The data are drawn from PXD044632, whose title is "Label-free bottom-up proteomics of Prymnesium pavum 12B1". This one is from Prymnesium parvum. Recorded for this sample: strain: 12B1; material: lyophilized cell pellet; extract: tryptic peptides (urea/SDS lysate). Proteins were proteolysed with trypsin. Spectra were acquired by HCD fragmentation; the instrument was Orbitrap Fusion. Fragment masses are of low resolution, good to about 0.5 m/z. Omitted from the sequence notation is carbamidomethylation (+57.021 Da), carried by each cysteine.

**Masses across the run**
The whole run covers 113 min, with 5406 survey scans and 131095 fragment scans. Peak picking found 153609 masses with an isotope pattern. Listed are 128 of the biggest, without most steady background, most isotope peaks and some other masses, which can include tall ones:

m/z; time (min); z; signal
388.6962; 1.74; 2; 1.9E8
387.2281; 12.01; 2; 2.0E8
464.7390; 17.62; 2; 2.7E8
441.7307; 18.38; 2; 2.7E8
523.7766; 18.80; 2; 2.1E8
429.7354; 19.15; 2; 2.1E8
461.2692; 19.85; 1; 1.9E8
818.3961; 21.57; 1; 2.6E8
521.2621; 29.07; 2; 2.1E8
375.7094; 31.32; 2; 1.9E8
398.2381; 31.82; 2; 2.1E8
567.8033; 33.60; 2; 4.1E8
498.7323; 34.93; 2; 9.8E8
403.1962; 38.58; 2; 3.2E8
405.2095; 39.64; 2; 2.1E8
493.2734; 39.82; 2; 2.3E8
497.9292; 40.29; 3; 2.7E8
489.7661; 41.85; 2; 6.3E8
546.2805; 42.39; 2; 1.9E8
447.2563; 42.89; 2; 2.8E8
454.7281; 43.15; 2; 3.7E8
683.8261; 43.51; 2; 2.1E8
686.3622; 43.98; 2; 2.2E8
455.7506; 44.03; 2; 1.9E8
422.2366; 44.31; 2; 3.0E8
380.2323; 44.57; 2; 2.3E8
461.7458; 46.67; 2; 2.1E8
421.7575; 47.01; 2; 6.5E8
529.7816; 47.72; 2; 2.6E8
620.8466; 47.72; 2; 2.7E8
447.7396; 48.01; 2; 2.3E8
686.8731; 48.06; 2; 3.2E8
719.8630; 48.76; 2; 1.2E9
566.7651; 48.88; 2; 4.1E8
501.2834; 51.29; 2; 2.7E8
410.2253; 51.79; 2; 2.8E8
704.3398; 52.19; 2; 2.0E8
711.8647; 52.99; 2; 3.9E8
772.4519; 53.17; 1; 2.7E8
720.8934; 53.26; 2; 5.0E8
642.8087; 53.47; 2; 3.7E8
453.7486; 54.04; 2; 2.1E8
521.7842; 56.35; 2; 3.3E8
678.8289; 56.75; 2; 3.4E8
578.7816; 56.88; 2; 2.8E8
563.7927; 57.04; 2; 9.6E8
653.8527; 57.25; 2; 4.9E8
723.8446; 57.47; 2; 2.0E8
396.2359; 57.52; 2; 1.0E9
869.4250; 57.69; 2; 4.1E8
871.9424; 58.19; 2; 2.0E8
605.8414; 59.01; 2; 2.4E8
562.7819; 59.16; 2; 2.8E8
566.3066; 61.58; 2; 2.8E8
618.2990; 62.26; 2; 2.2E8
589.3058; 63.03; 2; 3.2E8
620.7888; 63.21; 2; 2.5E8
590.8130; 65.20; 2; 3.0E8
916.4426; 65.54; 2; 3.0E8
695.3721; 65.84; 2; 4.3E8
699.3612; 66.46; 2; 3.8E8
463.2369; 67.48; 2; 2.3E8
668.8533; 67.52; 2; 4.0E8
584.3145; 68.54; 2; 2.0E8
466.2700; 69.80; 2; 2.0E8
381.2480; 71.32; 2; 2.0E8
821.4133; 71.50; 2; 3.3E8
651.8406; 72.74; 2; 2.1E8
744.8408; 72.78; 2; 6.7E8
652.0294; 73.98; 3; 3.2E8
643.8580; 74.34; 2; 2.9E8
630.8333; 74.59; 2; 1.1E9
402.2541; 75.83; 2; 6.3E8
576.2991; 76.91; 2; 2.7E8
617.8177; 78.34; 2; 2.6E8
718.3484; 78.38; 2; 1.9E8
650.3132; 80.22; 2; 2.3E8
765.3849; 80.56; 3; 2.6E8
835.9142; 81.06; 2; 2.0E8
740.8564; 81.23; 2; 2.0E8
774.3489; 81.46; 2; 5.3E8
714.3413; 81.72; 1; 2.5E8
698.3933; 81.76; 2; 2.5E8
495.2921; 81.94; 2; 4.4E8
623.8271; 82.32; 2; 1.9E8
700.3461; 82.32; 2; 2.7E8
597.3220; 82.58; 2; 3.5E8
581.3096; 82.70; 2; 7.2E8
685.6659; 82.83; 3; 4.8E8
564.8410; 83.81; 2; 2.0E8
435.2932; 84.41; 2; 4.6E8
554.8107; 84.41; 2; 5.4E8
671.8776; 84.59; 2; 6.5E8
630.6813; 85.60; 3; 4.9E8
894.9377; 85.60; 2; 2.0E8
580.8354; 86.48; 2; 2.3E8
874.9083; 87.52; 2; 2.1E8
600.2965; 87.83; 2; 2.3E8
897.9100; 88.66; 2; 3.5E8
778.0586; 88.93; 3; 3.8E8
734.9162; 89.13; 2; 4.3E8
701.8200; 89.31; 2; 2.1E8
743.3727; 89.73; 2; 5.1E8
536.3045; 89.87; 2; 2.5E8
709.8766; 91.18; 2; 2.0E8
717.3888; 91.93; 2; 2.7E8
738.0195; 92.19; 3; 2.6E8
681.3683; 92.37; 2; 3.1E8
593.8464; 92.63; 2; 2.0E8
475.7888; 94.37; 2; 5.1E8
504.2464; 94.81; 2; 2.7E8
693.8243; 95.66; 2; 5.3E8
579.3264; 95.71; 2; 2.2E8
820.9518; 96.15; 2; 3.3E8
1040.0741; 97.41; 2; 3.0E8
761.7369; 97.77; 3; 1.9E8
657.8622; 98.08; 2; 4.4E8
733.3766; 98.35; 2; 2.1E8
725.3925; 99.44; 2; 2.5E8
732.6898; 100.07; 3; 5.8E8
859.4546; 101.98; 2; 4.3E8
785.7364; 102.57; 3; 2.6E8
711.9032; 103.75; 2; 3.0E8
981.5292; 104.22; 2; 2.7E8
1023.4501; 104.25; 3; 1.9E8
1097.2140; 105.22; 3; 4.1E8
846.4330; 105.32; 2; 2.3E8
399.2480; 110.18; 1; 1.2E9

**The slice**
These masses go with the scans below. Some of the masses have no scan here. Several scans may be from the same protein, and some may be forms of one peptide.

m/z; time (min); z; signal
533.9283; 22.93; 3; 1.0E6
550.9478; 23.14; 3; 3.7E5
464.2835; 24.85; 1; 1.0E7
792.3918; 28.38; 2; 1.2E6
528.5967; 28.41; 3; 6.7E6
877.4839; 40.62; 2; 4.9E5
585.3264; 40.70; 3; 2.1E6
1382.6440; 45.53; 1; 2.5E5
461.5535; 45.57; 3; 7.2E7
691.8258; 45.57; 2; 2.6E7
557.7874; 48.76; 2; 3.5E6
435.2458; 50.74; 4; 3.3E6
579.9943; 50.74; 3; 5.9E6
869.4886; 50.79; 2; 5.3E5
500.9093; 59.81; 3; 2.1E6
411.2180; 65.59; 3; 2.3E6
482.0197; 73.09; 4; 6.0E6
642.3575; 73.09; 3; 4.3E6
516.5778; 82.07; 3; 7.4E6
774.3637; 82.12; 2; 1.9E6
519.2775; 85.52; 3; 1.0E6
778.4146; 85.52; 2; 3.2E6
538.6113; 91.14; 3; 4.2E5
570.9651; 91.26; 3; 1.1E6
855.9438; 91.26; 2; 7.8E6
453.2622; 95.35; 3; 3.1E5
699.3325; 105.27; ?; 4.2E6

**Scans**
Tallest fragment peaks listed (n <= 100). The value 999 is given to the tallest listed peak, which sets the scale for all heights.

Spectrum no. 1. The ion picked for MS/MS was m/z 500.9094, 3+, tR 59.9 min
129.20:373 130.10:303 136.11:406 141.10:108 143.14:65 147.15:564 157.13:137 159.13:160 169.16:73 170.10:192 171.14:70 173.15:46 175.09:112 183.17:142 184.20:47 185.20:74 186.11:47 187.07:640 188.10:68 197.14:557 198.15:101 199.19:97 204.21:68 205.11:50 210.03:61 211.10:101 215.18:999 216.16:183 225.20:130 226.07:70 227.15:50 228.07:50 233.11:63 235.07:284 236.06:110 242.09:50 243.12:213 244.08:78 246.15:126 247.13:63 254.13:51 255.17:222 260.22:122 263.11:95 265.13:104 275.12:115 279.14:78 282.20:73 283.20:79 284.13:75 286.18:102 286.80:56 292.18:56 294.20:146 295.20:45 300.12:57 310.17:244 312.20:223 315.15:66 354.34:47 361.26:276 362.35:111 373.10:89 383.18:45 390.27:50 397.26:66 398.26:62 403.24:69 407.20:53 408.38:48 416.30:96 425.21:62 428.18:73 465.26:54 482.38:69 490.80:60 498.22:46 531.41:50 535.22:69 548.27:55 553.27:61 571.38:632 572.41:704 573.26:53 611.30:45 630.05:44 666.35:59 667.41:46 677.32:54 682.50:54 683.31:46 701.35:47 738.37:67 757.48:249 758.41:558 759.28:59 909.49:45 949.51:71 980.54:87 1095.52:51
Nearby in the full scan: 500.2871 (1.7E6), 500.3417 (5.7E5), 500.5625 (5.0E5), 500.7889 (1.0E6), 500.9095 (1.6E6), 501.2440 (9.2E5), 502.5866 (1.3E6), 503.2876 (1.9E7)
Possible peptides:
1) IEYDADQLKDYK [99%]
Labelled peaks:
| m/z | ion |
|---|---|
| 129.20 | y1-H2O |
| 136.11 | immonium Y |
| 147.15 | y1 |
| 215.18 | a2 |
| 225.20 | b2-H2O |
| 243.12 | b2 |
| 310.17 | y2 |
| 407.20 | y3-H2O |
| 425.21 | y3 |
| 490.80 | y8²⁺ |
| 548.27 | y9²⁺ |
| 553.27 | y4 |
| 666.35 | y5 |
| 909.49 | y7 |
| 980.54 | y8 |
| 1095.52 | y9 |

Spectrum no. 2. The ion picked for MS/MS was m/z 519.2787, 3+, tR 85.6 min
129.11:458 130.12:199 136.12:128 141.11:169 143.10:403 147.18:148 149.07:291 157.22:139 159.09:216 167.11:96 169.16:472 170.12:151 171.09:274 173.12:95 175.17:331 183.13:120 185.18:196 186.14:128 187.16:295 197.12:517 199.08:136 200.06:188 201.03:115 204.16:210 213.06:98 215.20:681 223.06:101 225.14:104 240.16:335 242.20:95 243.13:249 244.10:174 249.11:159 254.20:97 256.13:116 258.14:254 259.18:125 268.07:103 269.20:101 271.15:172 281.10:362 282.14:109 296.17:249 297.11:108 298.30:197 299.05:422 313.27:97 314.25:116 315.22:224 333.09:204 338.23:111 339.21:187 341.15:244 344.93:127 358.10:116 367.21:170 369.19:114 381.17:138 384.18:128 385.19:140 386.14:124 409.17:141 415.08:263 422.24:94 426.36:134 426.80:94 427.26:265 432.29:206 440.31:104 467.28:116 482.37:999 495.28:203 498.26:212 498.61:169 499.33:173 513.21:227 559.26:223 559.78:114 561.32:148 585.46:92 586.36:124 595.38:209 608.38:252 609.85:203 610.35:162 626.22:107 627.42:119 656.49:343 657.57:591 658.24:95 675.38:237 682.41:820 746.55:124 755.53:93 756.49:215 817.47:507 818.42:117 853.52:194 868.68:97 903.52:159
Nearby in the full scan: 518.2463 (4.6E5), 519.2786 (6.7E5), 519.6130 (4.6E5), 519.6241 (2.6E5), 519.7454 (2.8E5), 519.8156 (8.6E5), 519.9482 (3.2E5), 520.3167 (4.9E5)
Possible peptides:
1) ELAAQLLAANEVEGK [99%]
Labelled peaks:
| m/z | ion |
|---|---|
| 129.11 | y1-H2O |
| 147.18 | y1 |
| 204.16 | y2 |
| 215.20 | a2 |
| 243.13 | b2 |
| 281.10 | y5²⁺ |
| 314.25 | b3 |
| 333.09 | y3 |
| 385.19 | b4 |
| 432.29 | y4 |
| 498.61 | b10²⁺ |
| 513.21 | b5 |
| 561.32 | y5 |
| 586.36 | y11²⁺ |
| 657.57 | y13²⁺ |
| 675.38 | y6 |
| 746.55 | y7 |
| 817.47 | y8 |
| 818.42 | y8 iso1 |

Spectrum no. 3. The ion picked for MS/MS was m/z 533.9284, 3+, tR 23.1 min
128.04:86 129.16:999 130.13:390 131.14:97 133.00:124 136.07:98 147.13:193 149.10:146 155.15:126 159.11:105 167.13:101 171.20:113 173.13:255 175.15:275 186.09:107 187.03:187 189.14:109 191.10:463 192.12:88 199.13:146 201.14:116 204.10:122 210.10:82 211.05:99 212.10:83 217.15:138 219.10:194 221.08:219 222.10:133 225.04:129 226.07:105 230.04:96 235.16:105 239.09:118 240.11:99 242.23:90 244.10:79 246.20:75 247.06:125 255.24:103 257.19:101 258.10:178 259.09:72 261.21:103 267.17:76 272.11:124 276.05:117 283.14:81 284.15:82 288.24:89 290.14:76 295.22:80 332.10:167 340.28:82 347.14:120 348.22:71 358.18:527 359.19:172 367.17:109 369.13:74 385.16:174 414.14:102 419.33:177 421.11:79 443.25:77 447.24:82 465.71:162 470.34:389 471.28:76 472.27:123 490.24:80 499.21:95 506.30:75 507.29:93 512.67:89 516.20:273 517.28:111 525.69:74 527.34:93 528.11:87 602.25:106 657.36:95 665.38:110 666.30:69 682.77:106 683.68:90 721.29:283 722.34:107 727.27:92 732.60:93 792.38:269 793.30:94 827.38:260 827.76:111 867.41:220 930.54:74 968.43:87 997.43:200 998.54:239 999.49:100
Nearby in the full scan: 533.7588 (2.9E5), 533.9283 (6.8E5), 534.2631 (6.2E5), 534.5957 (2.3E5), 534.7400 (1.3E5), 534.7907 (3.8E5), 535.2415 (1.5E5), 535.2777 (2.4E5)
Possible peptides:
1) M[Oxidation]AQGAKPGEGGELPGGK [99%]
Labelled peaks:
| m/z | ion |
|---|---|
| 129.16 | y1-H2O |
| 147.13 | y1 |
| 191.10 | a2 |
| 204.10 | y2 |
| 219.10 | b2 |
| 244.10 | y3-NH3 |
| 261.21 | y3 |
| 347.14 | b3 |
| 358.18 | y4 |
| 359.19 | y4 iso1 |
| 472.27 | b10²⁺ |
| 499.21 | y11²⁺ |
| 657.36 | y7 |
| 727.27 | b16²⁺ or y16²⁺ |
| 997.43 | y11 |

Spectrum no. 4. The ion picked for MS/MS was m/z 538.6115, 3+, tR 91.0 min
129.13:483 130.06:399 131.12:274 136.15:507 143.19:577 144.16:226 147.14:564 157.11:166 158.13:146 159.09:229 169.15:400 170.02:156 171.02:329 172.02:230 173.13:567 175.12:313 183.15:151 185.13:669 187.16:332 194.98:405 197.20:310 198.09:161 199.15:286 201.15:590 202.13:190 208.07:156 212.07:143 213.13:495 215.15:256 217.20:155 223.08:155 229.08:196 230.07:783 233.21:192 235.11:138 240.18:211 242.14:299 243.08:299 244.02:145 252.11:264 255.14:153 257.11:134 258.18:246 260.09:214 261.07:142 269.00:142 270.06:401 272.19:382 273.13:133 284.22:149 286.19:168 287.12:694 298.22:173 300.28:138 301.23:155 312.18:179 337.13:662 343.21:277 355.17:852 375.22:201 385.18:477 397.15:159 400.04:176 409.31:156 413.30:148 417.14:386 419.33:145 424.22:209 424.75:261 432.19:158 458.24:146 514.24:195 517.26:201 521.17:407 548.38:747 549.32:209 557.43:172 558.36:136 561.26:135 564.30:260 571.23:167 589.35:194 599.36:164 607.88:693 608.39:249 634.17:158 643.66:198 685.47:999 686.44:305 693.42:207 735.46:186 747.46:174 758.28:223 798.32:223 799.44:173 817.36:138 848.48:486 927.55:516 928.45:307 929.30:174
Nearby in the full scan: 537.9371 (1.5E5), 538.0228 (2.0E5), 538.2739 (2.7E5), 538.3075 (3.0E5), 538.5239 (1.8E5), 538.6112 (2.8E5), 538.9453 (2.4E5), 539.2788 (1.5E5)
Possible peptides:
1) DNGLSSIELHYLPR [99%]
Labelled peaks:
| m/z | ion |
|---|---|
| 136.15 | immonium Y |
| 157.11 | y1-H2O |
| 175.12 | y1 |
| 212.07 | b2-H2O |
| 230.07 | b2 |
| 255.14 | y2-NH3 |
| 272.19 | y2 |
| 287.12 | b3 |
| 385.18 | y3 |
| 521.17 | y8²⁺ |
| 548.38 | y4 |
| 549.32 | y4 iso1 |
| 564.30 | y9²⁺ |
| 607.88 | y10²⁺ |
| 685.47 | y5 |
| 686.44 | y5 iso1 |
| 927.55 | y7 |
| 928.45 | y7 iso1 |

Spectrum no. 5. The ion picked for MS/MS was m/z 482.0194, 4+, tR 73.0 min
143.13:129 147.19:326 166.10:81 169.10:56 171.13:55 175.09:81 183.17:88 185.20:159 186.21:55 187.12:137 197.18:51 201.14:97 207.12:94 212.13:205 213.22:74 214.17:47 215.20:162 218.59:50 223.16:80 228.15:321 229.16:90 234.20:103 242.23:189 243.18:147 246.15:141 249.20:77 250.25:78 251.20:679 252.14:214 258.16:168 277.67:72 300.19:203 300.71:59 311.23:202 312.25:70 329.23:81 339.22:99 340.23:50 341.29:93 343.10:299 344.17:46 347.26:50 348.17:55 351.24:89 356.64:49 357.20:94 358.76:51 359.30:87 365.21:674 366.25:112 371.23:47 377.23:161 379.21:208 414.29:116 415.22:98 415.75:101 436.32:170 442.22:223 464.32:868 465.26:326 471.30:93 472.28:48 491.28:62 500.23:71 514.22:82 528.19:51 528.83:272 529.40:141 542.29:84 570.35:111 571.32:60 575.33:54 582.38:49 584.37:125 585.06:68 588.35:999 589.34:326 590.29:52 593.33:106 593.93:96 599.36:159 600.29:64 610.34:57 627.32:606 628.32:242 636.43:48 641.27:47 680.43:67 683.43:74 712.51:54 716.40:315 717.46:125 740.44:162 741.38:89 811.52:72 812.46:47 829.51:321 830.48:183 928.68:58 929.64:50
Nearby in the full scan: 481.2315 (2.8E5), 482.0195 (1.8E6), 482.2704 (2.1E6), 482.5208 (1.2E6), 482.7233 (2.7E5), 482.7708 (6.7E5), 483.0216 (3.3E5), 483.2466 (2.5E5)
Possible peptides:
1) LHNVYLEGAVLKPNMVK [99%]
Labelled peaks:
| m/z | ion |
|---|---|
| 147.19 | y1 |
| 183.17 | b3²⁺ |
| 223.16 | a2 |
| 228.15 | y2-H2O |
| 246.15 | y2 or y4²⁺ |
| 251.20 | b2 |
| 348.17 | b3-NH3 |
| 358.76 | y6²⁺ |
| 365.21 | b3 |
| 366.25 | b3 iso1 |
| 377.23 | y3 |
| 436.32 | a4 |
| 464.32 | b4 |
| 465.26 | b4 iso1 |
| 491.28 | y4 |
| 528.83 | y10²⁺ |
| 570.35 | y5-H2O |
| 588.35 | y5 |
| 589.34 | y5 iso1 |
| 593.33 | y11²⁺ |
| 610.34 | b5-NH3 |
| 627.32 | b5 |
| 628.32 | b5 iso1 |
| 716.40 | y6 |
| 717.46 | y6 iso1 |
| 740.44 | b6 |
| 741.38 | b6 iso1 |
| 811.52 | y7-H2O |
| 829.51 | y7 |
| 830.48 | y7 iso1 |
| 928.68 | y8 |

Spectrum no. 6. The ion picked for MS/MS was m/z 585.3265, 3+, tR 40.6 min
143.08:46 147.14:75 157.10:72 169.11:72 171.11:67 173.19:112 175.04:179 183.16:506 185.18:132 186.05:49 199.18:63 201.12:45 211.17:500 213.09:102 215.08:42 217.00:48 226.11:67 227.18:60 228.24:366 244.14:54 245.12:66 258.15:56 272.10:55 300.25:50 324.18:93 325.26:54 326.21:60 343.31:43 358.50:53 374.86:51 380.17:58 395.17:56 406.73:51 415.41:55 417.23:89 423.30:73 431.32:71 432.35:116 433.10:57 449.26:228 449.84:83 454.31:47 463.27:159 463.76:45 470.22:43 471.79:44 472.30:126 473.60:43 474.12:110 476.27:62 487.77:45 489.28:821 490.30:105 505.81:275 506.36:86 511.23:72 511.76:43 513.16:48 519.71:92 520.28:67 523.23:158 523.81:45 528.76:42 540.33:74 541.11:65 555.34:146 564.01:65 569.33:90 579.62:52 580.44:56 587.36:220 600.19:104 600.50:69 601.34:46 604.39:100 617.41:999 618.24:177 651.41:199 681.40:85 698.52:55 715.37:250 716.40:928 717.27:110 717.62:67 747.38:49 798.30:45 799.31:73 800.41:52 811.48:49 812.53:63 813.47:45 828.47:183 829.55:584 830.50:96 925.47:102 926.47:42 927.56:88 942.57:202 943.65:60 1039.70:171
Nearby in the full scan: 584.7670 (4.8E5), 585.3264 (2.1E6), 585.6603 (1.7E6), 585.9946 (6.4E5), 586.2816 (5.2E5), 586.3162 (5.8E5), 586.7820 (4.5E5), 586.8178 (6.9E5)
Possible peptides:
1) ARPM[Oxidation]DKPILVQGGSLR [99%]
Labelled peaks:
| m/z | ion |
|---|---|
| 175.04 | y1 |
| 211.17 | b2-NH3 |
| 228.24 | b2 |
| 432.35 | y4 |
| 463.27 | b8²⁺ |
| 489.28 | y5 |
| 490.30 | y5 iso1 |
| 569.33 | b5-H2O or b10²⁺ |
| 587.36 | b5 |
| 617.41 | y6 |
| 618.24 | y6 iso1 |
| 681.40 | b13-H2O²⁺ |
| 715.37 | b6 |
| 716.40 | y7 |
| 717.27 | y7 iso1 |
| 829.55 | y8 |
| 830.50 | y8 iso1 |
| 925.47 | b8 |
| 926.47 | b8 iso1 |
| 942.57 | y9 |
| 943.65 | y9 iso1 |
| 1039.70 | y10 |

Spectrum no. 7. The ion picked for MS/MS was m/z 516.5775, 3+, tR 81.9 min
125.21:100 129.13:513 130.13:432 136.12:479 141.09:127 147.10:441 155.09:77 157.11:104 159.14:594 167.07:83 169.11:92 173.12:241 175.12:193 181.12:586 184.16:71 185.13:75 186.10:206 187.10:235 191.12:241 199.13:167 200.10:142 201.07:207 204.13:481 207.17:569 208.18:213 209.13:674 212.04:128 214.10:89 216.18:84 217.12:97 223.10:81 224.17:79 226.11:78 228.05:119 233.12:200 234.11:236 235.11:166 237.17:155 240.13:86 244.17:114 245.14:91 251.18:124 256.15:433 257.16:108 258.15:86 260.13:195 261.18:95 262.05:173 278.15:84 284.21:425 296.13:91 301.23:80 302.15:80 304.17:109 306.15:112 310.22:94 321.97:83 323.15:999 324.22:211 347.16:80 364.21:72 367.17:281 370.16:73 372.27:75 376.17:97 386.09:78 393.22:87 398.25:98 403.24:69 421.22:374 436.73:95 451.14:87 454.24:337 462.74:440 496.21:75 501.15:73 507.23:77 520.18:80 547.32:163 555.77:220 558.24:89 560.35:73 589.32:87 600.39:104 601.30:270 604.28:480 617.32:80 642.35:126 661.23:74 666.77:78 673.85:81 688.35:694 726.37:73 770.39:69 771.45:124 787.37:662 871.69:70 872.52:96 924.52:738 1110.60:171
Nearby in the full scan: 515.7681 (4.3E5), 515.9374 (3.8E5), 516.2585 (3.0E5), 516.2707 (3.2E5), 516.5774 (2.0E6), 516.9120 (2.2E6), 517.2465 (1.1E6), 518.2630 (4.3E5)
Possible peptides:
1) EPNPWHVSFSYGK [99%]
Labelled peaks:
| m/z | ion |
|---|---|
| 129.13 | y1-H2O |
| 136.12 | immonium Y |
| 147.10 | y1 |
| 159.14 | immonium W |
| 184.16 | y3²⁺ |
| 186.10 | y2-H2O |
| 187.10 | y2-NH3 |
| 199.13 | a2 |
| 204.13 | y2 |
| 209.13 | b2-H2O |
| 301.23 | y5²⁺ |
| 323.15 | b3-H2O |
| 367.17 | y3 |
| 372.27 | b6-H2O²⁺ |
| 403.24 | y10³⁺ |
| 454.24 | y4 |
| 462.74 | y8²⁺ |
| 555.77 | y9²⁺ |
| 601.30 | y5 |
| 604.28 | y10²⁺ |
| 661.23 | y11²⁺ |
| 688.35 | y6 |
| 770.39 | y7-NH3 |
| 787.37 | y7 |
| 924.52 | y8 |
| 1110.60 | y9 |

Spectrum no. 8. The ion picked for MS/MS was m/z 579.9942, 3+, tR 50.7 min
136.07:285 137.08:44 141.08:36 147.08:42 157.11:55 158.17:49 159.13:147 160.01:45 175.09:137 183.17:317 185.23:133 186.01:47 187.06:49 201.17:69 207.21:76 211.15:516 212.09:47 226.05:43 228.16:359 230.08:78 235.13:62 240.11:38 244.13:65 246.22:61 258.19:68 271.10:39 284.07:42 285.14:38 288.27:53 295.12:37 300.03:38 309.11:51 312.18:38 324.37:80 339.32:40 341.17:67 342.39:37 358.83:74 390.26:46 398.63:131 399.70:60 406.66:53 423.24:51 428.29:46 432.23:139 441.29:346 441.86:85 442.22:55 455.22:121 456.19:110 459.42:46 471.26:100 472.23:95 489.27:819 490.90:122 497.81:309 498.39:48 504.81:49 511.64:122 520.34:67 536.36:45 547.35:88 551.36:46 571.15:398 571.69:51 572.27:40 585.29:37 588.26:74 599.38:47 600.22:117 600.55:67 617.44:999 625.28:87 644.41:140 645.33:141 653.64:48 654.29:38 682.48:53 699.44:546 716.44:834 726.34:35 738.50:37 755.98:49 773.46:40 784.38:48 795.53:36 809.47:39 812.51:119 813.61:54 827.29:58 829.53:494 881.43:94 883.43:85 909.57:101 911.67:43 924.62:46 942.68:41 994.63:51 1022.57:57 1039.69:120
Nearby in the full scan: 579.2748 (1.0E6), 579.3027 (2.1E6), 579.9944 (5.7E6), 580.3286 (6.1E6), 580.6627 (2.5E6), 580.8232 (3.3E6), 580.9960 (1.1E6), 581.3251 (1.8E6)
Against scan 6, this peptide measures about 16.00 Da lighter. Recurring here: scan 6's y1, y4, y5, y6, y7, y8, y9 and y10. Moved by the same mass, divided by the ion's charge: scan 6's b5 to 571.15, b6 to 699.44, b8 to 909.57, b8²⁺ to 455.22.
Possible peptides:
1) ARPMDKPILVQGGSLR [99%]
Labelled peaks:
| m/z | ion |
|---|---|
| 157.11 | y1-H2O |
| 175.09 | y1 |
| 211.15 | b2-NH3 |
| 228.16 | b2 |
| 288.27 | y2 |
| 398.63 | b7²⁺ |
| 432.23 | y4 |
| 455.22 | b8²⁺ |
| 471.26 | y5-H2O |
| 489.27 | y5 |
| 520.34 | y10²⁺ |
| 571.15 | b5 |
| 599.38 | y6-H2O |
| 617.44 | y6 |
| 625.28 | b11²⁺ |
| 645.33 | b12-NH3²⁺ or b12-H2O²⁺ |
| 699.44 | b6 |
| 716.44 | y7 |
| 755.98 | y14²⁺ |
| 812.51 | y8-NH3 |
| 813.61 | y8-NH3 iso1 |
| 829.53 | y8 |
| 909.57 | b8 |
| 942.68 | y9 |
| 1022.57 | b9 |
| 1039.69 | y10 |

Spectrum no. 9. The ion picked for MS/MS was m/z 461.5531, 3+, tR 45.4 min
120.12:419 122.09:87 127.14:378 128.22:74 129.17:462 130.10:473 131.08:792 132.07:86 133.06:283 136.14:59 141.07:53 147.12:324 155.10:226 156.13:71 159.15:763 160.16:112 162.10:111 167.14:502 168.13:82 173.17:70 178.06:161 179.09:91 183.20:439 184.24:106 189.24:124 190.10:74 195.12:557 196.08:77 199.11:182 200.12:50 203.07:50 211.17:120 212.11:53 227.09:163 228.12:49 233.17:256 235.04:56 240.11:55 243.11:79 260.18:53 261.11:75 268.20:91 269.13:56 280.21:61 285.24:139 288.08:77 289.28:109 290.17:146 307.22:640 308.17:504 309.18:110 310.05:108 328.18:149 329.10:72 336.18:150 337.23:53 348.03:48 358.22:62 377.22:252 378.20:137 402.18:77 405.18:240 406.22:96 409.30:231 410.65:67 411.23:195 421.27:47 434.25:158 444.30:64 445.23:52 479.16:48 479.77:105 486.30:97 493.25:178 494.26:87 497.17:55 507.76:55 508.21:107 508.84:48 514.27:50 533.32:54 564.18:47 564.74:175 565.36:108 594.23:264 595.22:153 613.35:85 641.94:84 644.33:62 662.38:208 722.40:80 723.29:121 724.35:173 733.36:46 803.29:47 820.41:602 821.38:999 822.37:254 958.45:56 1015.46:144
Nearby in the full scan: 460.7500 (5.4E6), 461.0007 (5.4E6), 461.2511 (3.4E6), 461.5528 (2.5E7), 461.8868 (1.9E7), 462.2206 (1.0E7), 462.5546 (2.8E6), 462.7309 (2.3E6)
Possible peptides:
1) TGPLGHPETWCK [99%]
Labelled peaks:
| m/z | ion |
|---|---|
| 129.17 | y1-H2O |
| 130.10 | y1-NH3 |
| 131.08 | a2 |
| 141.07 | b2-H2O |
| 147.12 | y1 |
| 290.17 | y2-NH3 |
| 307.22 | y2 |
| 410.65 | y6²⁺ |
| 479.16 | y7²⁺ |
| 493.25 | y3 |
| 507.76 | y8²⁺ |
| 594.23 | y4 |
| 723.29 | y5 |
| 820.41 | y6 |

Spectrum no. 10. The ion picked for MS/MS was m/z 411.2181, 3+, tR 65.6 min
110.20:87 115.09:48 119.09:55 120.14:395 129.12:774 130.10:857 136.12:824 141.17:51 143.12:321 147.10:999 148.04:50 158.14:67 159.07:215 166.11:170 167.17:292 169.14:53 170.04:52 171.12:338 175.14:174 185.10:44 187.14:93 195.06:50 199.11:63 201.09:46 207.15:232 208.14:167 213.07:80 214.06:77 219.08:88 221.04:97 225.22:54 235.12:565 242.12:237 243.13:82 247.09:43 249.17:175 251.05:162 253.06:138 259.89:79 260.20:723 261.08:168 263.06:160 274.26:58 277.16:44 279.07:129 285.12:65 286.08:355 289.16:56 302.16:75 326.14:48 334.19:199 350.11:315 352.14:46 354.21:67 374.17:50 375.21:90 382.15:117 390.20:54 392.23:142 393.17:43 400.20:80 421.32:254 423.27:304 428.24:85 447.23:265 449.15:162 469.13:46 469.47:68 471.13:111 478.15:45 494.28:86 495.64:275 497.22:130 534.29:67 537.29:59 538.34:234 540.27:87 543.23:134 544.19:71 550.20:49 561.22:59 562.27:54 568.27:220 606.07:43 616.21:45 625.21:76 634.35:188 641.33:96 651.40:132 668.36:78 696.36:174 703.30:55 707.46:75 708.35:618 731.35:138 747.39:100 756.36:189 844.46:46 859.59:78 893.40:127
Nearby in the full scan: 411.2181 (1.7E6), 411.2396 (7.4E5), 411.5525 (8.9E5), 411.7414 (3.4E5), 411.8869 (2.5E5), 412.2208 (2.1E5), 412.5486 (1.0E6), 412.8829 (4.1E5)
Possible peptides:
1) LGAPHDFAYLK [99%]
Labelled peaks:
| m/z | ion |
|---|---|
| 110.20 | immonium H |
| 120.14 | immonium F |
| 129.12 | y1-H2O |
| 130.10 | y1-NH3 |
| 136.12 | immonium Y |
| 143.12 | a2 |
| 147.10 | y1 |
| 171.12 | b2 |
| 242.12 | b3 |
| 260.20 | y2 |
| 423.27 | y3 |
| 447.23 | y7²⁺ |
| 494.28 | y4 |
| 543.23 | b10²⁺ |
| 641.33 | y5 |
| 756.36 | y6 |
| 893.40 | y7 |

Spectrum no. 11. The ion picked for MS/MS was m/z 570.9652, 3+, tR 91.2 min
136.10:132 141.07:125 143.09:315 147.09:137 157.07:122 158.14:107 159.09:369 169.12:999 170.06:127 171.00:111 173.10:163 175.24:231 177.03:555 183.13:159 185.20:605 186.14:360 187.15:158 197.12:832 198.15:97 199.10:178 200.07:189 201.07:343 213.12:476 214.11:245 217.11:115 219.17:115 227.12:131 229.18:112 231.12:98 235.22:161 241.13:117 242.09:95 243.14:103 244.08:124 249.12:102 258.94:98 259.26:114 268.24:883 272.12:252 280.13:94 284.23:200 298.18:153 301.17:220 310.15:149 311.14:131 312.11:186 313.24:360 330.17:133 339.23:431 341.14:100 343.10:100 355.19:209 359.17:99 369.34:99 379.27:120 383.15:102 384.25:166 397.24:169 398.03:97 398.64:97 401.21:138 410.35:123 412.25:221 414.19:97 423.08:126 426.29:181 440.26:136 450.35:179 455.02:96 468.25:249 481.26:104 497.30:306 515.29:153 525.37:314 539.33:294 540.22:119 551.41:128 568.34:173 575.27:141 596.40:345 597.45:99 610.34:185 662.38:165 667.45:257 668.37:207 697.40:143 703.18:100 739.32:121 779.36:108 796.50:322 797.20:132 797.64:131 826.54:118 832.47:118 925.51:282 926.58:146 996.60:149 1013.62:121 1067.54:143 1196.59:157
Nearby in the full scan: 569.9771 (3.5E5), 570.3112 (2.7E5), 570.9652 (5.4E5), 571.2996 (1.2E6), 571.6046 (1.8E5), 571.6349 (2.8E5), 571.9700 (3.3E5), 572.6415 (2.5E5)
Possible peptides:
1) VLAQLAAEEAAEPVAAAS [99%]
Labelled peaks:
| m/z | ion |
|---|---|
| 159.09 | y2-H2O |
| 177.03 | y2 |
| 185.20 | a2 |
| 213.12 | b2 |
| 284.23 | b3 |
| 301.17 | y4-H2O |
| 384.25 | a4 |
| 412.25 | b4 |
| 497.30 | y6-H2O or a5 |
| 515.29 | y6 |
| 525.37 | b5 |
| 596.40 | b6 |
| 597.45 | b6 iso1 |
| 667.45 | b7 |
| 796.50 | b8 |
| 925.51 | b9 |
| 926.58 | b9 iso1 |
| 996.60 | b10 |
| 1067.54 | b11 |
| 1196.59 | b12 |

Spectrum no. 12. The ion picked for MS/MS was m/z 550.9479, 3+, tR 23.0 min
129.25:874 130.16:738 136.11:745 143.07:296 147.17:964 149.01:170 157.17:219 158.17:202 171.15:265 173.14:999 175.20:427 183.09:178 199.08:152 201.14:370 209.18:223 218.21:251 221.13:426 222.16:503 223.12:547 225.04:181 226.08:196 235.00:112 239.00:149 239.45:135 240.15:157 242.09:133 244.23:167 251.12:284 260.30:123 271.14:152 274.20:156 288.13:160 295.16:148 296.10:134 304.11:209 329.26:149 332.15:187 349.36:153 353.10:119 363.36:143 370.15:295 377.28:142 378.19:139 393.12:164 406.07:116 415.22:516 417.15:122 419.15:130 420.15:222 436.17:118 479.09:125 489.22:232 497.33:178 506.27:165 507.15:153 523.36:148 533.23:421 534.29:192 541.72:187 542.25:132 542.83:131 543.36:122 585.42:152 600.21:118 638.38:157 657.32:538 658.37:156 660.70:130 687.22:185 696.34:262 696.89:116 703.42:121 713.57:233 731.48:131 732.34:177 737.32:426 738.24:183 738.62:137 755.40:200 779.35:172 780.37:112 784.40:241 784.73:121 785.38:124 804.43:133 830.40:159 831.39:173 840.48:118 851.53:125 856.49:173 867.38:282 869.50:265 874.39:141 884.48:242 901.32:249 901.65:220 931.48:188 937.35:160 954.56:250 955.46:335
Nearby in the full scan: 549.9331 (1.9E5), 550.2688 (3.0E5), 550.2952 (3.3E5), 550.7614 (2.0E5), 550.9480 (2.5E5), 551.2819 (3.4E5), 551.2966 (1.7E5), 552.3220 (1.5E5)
Possible peptides:
1) RPEGCGPISHQTAIK [99%]
Labelled peaks:
| m/z | ion |
|---|---|
| 129.25 | a1 |
| 147.17 | y1 |
| 260.30 | y2 |
| 600.21 | b5 |
| 657.32 | b6 |
| 658.37 | b6 iso1 |
| 696.34 | b13²⁺ |
| 784.40 | y7 |
| 867.38 | b8 |
| 954.56 | b9 |

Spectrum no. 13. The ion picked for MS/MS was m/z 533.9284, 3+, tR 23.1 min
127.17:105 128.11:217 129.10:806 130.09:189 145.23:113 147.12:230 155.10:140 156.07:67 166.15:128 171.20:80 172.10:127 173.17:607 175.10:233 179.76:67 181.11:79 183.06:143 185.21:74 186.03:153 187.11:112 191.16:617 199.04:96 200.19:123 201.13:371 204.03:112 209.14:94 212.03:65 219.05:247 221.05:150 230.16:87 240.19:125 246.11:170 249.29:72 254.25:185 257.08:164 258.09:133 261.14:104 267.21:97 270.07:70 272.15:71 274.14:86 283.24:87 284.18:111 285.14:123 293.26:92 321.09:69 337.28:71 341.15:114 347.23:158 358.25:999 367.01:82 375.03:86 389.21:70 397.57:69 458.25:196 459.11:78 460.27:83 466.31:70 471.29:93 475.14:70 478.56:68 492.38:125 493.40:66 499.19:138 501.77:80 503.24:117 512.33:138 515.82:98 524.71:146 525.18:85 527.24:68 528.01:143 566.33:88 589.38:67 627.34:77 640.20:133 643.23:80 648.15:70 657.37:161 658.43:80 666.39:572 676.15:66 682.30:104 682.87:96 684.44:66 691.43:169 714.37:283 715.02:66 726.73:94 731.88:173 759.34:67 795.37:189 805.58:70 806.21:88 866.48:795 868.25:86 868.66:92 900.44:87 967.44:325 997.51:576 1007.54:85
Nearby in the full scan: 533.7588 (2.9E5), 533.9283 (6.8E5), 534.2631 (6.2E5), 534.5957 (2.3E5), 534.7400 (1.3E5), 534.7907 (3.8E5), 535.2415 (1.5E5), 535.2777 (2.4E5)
The same precursor as scan 3 and at about the same time. The peaks in common include scan 3's b3, y1, y2, y3, y4, y7, y11 and y11²⁺.
Possible peptides:
1) M[Oxidation]AQGAKPGEGGELPGGK [99%]
Labelled peaks:
| m/z | ion |
|---|---|
| 129.10 | y1-H2O |
| 147.12 | y1 |
| 179.76 | y4²⁺ |
| 191.16 | a2 |
| 201.13 | b2-H2O |
| 204.03 | y2 |
| 219.05 | b2 |
| 261.14 | y3 |
| 341.15 | y4-NH3 |
| 347.23 | b3 |
| 358.25 | y4 |
| 471.29 | y5 |
| 475.14 | b5 |
| 499.19 | y11²⁺ |
| 528.01 | precursor-H2O³⁺ |
| 627.34 | y14²⁺ |
| 657.37 | y7 |
| 658.43 | y7 iso1 |
| 691.43 | y15²⁺ |
| 714.37 | y8 |
| 900.44 | y10 |
| 997.51 | y11 |

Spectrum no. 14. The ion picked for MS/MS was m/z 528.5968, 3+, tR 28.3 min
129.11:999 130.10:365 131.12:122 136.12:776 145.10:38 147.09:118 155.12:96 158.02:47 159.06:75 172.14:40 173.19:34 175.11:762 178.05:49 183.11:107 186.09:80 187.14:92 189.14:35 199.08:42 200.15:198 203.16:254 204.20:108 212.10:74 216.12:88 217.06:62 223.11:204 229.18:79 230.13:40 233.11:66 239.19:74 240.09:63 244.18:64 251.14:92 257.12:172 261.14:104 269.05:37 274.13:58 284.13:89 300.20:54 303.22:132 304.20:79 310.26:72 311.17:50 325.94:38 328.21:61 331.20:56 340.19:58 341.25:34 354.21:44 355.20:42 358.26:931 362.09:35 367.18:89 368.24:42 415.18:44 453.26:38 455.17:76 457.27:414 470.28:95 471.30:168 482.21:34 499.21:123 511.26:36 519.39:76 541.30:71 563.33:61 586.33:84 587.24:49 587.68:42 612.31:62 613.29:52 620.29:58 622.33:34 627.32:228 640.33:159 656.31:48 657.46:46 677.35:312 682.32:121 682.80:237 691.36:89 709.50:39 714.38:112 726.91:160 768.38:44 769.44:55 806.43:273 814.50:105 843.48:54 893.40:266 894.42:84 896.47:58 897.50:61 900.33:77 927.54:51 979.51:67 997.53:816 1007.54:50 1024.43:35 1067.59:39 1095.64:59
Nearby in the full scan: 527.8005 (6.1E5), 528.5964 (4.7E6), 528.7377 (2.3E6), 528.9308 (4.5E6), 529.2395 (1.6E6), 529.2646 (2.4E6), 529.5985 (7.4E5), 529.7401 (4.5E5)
Against scan 3, this peptide measures about 15.99 Da lighter. Shared peaks include that scan's y1, y2, y3, y4, y11 and y11²⁺. Moved by the same mass: that scan's b2 to 203.16, b3 to 331.20.
Possible peptides:
1) MAQGAKPGEGGELPGGK [99%]
Labelled peaks:
| m/z | ion |
|---|---|
| 129.11 | y1-H2O |
| 147.09 | y1 |
| 175.11 | a2 |
| 187.14 | y2-NH3 |
| 203.16 | b2 |
| 204.20 | y2 |
| 244.18 | y3-NH3 |
| 261.14 | y3 |
| 303.22 | a3 |
| 331.20 | b3 |
| 340.19 | y4-H2O |
| 358.26 | y4 |
| 453.26 | y5-H2O |
| 471.30 | y5 |
| 499.21 | y11²⁺ |
| 563.33 | y12²⁺ |
| 627.32 | y14²⁺ |
| 640.33 | y7-NH3 |
| 714.38 | y8 |
| 726.91 | y16²⁺ |
| 843.48 | y9 |
| 927.54 | b10 |
| 997.53 | y11 |

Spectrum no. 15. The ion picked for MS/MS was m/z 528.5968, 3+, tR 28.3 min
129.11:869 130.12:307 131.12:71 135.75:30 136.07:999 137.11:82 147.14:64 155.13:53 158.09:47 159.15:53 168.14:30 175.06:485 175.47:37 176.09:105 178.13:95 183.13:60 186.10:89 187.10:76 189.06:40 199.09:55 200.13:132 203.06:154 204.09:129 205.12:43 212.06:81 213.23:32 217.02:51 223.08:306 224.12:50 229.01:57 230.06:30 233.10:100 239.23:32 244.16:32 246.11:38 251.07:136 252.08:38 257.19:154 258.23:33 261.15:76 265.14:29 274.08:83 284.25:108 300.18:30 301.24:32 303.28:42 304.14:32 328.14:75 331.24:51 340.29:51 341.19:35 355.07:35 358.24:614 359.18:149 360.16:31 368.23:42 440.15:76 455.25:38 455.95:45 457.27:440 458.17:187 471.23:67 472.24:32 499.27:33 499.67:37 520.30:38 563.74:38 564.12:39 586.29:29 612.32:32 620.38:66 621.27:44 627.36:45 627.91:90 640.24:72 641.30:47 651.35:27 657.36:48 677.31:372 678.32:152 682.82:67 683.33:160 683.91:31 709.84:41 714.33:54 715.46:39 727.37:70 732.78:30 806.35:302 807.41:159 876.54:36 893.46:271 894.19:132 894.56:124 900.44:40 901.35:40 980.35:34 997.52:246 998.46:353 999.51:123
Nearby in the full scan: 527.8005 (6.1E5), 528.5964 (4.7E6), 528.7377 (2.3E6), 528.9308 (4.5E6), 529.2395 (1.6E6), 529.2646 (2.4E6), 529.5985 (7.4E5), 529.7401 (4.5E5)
Same precursor as scan 14 and at about the same time. Recurring here: that scan's b2, b3, y1, y3, y4, y5, y8 and y11.
Possible peptides:
1) MAQGAKPGEGGELPGGK [99%]
Labelled peaks:
| m/z | ion |
|---|---|
| 129.11 | y1-H2O |
| 147.14 | y1 |
| 175.06 | a2 |
| 203.06 | b2 |
| 261.15 | y3 |
| 331.24 | b3 |
| 358.24 | y4 |
| 359.18 | y4 iso1 |
| 471.23 | y5 |
| 657.36 | y7 |
| 714.33 | y8 |
| 900.44 | y10 |
| 997.52 | y11 |

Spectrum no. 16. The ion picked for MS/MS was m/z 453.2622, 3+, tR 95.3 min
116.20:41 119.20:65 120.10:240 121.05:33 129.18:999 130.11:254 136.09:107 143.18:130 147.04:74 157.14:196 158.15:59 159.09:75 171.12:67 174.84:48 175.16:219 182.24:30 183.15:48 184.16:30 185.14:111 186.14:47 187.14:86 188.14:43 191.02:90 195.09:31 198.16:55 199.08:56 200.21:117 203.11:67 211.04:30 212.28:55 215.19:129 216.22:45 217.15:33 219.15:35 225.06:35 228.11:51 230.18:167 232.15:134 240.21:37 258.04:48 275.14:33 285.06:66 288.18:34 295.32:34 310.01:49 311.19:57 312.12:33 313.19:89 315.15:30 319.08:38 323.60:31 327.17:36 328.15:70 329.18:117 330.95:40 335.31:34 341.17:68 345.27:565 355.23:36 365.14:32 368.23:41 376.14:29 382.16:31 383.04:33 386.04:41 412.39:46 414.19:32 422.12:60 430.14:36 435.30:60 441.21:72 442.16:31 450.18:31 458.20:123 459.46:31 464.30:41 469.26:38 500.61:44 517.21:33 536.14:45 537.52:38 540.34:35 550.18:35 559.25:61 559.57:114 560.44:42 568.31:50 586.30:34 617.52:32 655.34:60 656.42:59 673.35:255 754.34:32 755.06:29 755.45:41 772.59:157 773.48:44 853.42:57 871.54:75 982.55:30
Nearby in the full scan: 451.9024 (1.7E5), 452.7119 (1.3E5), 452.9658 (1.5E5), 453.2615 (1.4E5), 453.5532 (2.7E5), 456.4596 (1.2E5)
Possible peptides:
1) GVTTQVVNTILGR [99%]
Labelled peaks:
| m/z | ion |
|---|---|
| 129.18 | a2 |
| 157.14 | b2 |
| 175.16 | y1 |
| 215.19 | y2-NH3 |
| 230.18 | a3 |
| 232.15 | y2 |
| 240.21 | b3-H2O |
| 341.17 | b4-H2O |
| 345.27 | y3 |
| 458.20 | y4 |
| 469.26 | b5-H2O |
| 559.57 | y5 |
| 560.44 | y5 iso1 |
| 586.30 | b6 |
| 673.35 | y6 |
| 772.59 | y7 |
| 773.48 | y7 iso1 |
| 871.54 | y8 |

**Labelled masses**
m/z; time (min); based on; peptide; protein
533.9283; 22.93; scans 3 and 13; M[Oxidation]AQGAKPGEGGELPGGK; Glutamate synthase [NADH] (A0AB34JQM8)
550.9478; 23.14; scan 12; RPEGCGPISHQTAIK; Beta-lactamase-related domain-containing protein (A0AB34JCC4)
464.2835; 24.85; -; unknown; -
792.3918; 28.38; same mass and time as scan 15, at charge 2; MAQGAKPGEGGELPGGK; Glutamate synthase [NADH] (A0AB34JQM8)
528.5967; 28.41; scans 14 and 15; MAQGAKPGEGGELPGGK; Glutamate synthase [NADH] (A0AB34JQM8)
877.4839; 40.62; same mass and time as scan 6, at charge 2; ARPM[Oxidation]DKPILVQGGSLR; Uncharacterized protein (A0AB34JMS8)
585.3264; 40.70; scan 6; ARPM[Oxidation]DKPILVQGGSLR; Uncharacterized protein (A0AB34JMS8)
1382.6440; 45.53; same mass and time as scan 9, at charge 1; TGPLGHPETWCK; fructose-bisphosphate aldolase (A0AB34IAX9)
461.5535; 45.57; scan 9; TGPLGHPETWCK; fructose-bisphosphate aldolase (A0AB34IAX9)
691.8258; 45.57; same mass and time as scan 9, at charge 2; TGPLGHPETWCK; fructose-bisphosphate aldolase (A0AB34IAX9)
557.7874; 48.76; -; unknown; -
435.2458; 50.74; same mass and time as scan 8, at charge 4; ARPMDKPILVQGGSLR; Uncharacterized protein (A0AB34JMS8)
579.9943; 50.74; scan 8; ARPMDKPILVQGGSLR; Uncharacterized protein (A0AB34JMS8)
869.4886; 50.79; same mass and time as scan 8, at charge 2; ARPMDKPILVQGGSLR; Uncharacterized protein (A0AB34JMS8)
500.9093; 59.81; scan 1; IEYDADQLKDYK; RNA helicase (A0AB34JBI8)
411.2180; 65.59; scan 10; LGAPHDFAYLK; Myosin motor domain-containing protein (A0AB34JYI2)
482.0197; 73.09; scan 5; LHNVYLEGAVLKPNMVK; fructose-bisphosphate aldolase (A0AB34IAX9)
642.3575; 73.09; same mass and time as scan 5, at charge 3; LHNVYLEGAVLKPNMVK; fructose-bisphosphate aldolase (A0AB34IAX9)
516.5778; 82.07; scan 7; EPNPWHVSFSYGK; fructose-bisphosphate aldolase (A0AB34IAX9)
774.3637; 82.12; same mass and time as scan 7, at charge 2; EPNPWHVSFSYGK; fructose-bisphosphate aldolase (A0AB34IAX9)
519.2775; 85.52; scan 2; ELAAQLLAANEVEGK; Uncharacterized protein (A0AB34JN27)
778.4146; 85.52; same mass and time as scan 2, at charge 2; ELAAQLLAANEVEGK; Uncharacterized protein (A0AB34JN27)
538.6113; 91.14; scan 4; DNGLSSIELHYLPR; Non-specific serine/threonine protein kinase (A0AB34IFE2)
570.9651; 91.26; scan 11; VLAQLAAEEAAEPVAAAS; Glutamate synthase [NADH] (A0AB34JQM8)
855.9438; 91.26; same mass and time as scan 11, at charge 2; VLAQLAAEEAAEPVAAAS; Glutamate synthase [NADH] (A0AB34JQM8)
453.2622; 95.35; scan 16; GVTTQVVNTILGR; Uncharacterized protein (A0AB34IBE3)
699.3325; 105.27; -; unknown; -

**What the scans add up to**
- Scans 3, 11, 13, 14 and 15: 2 peptides of Glutamate synthase [NADH] (AB1Y20_018047, A0AB34JQM8). These scans cover residues 989-1005 and 1534-1551 of its 1551 residues.
- Scans 5, 7 and 9: 3 peptides of fructose-bisphosphate aldolase (AB1Y20_017193, A0AB34IAX9). These scans cover residues 128-139, 234-250 and 309-321 of its 381 residues.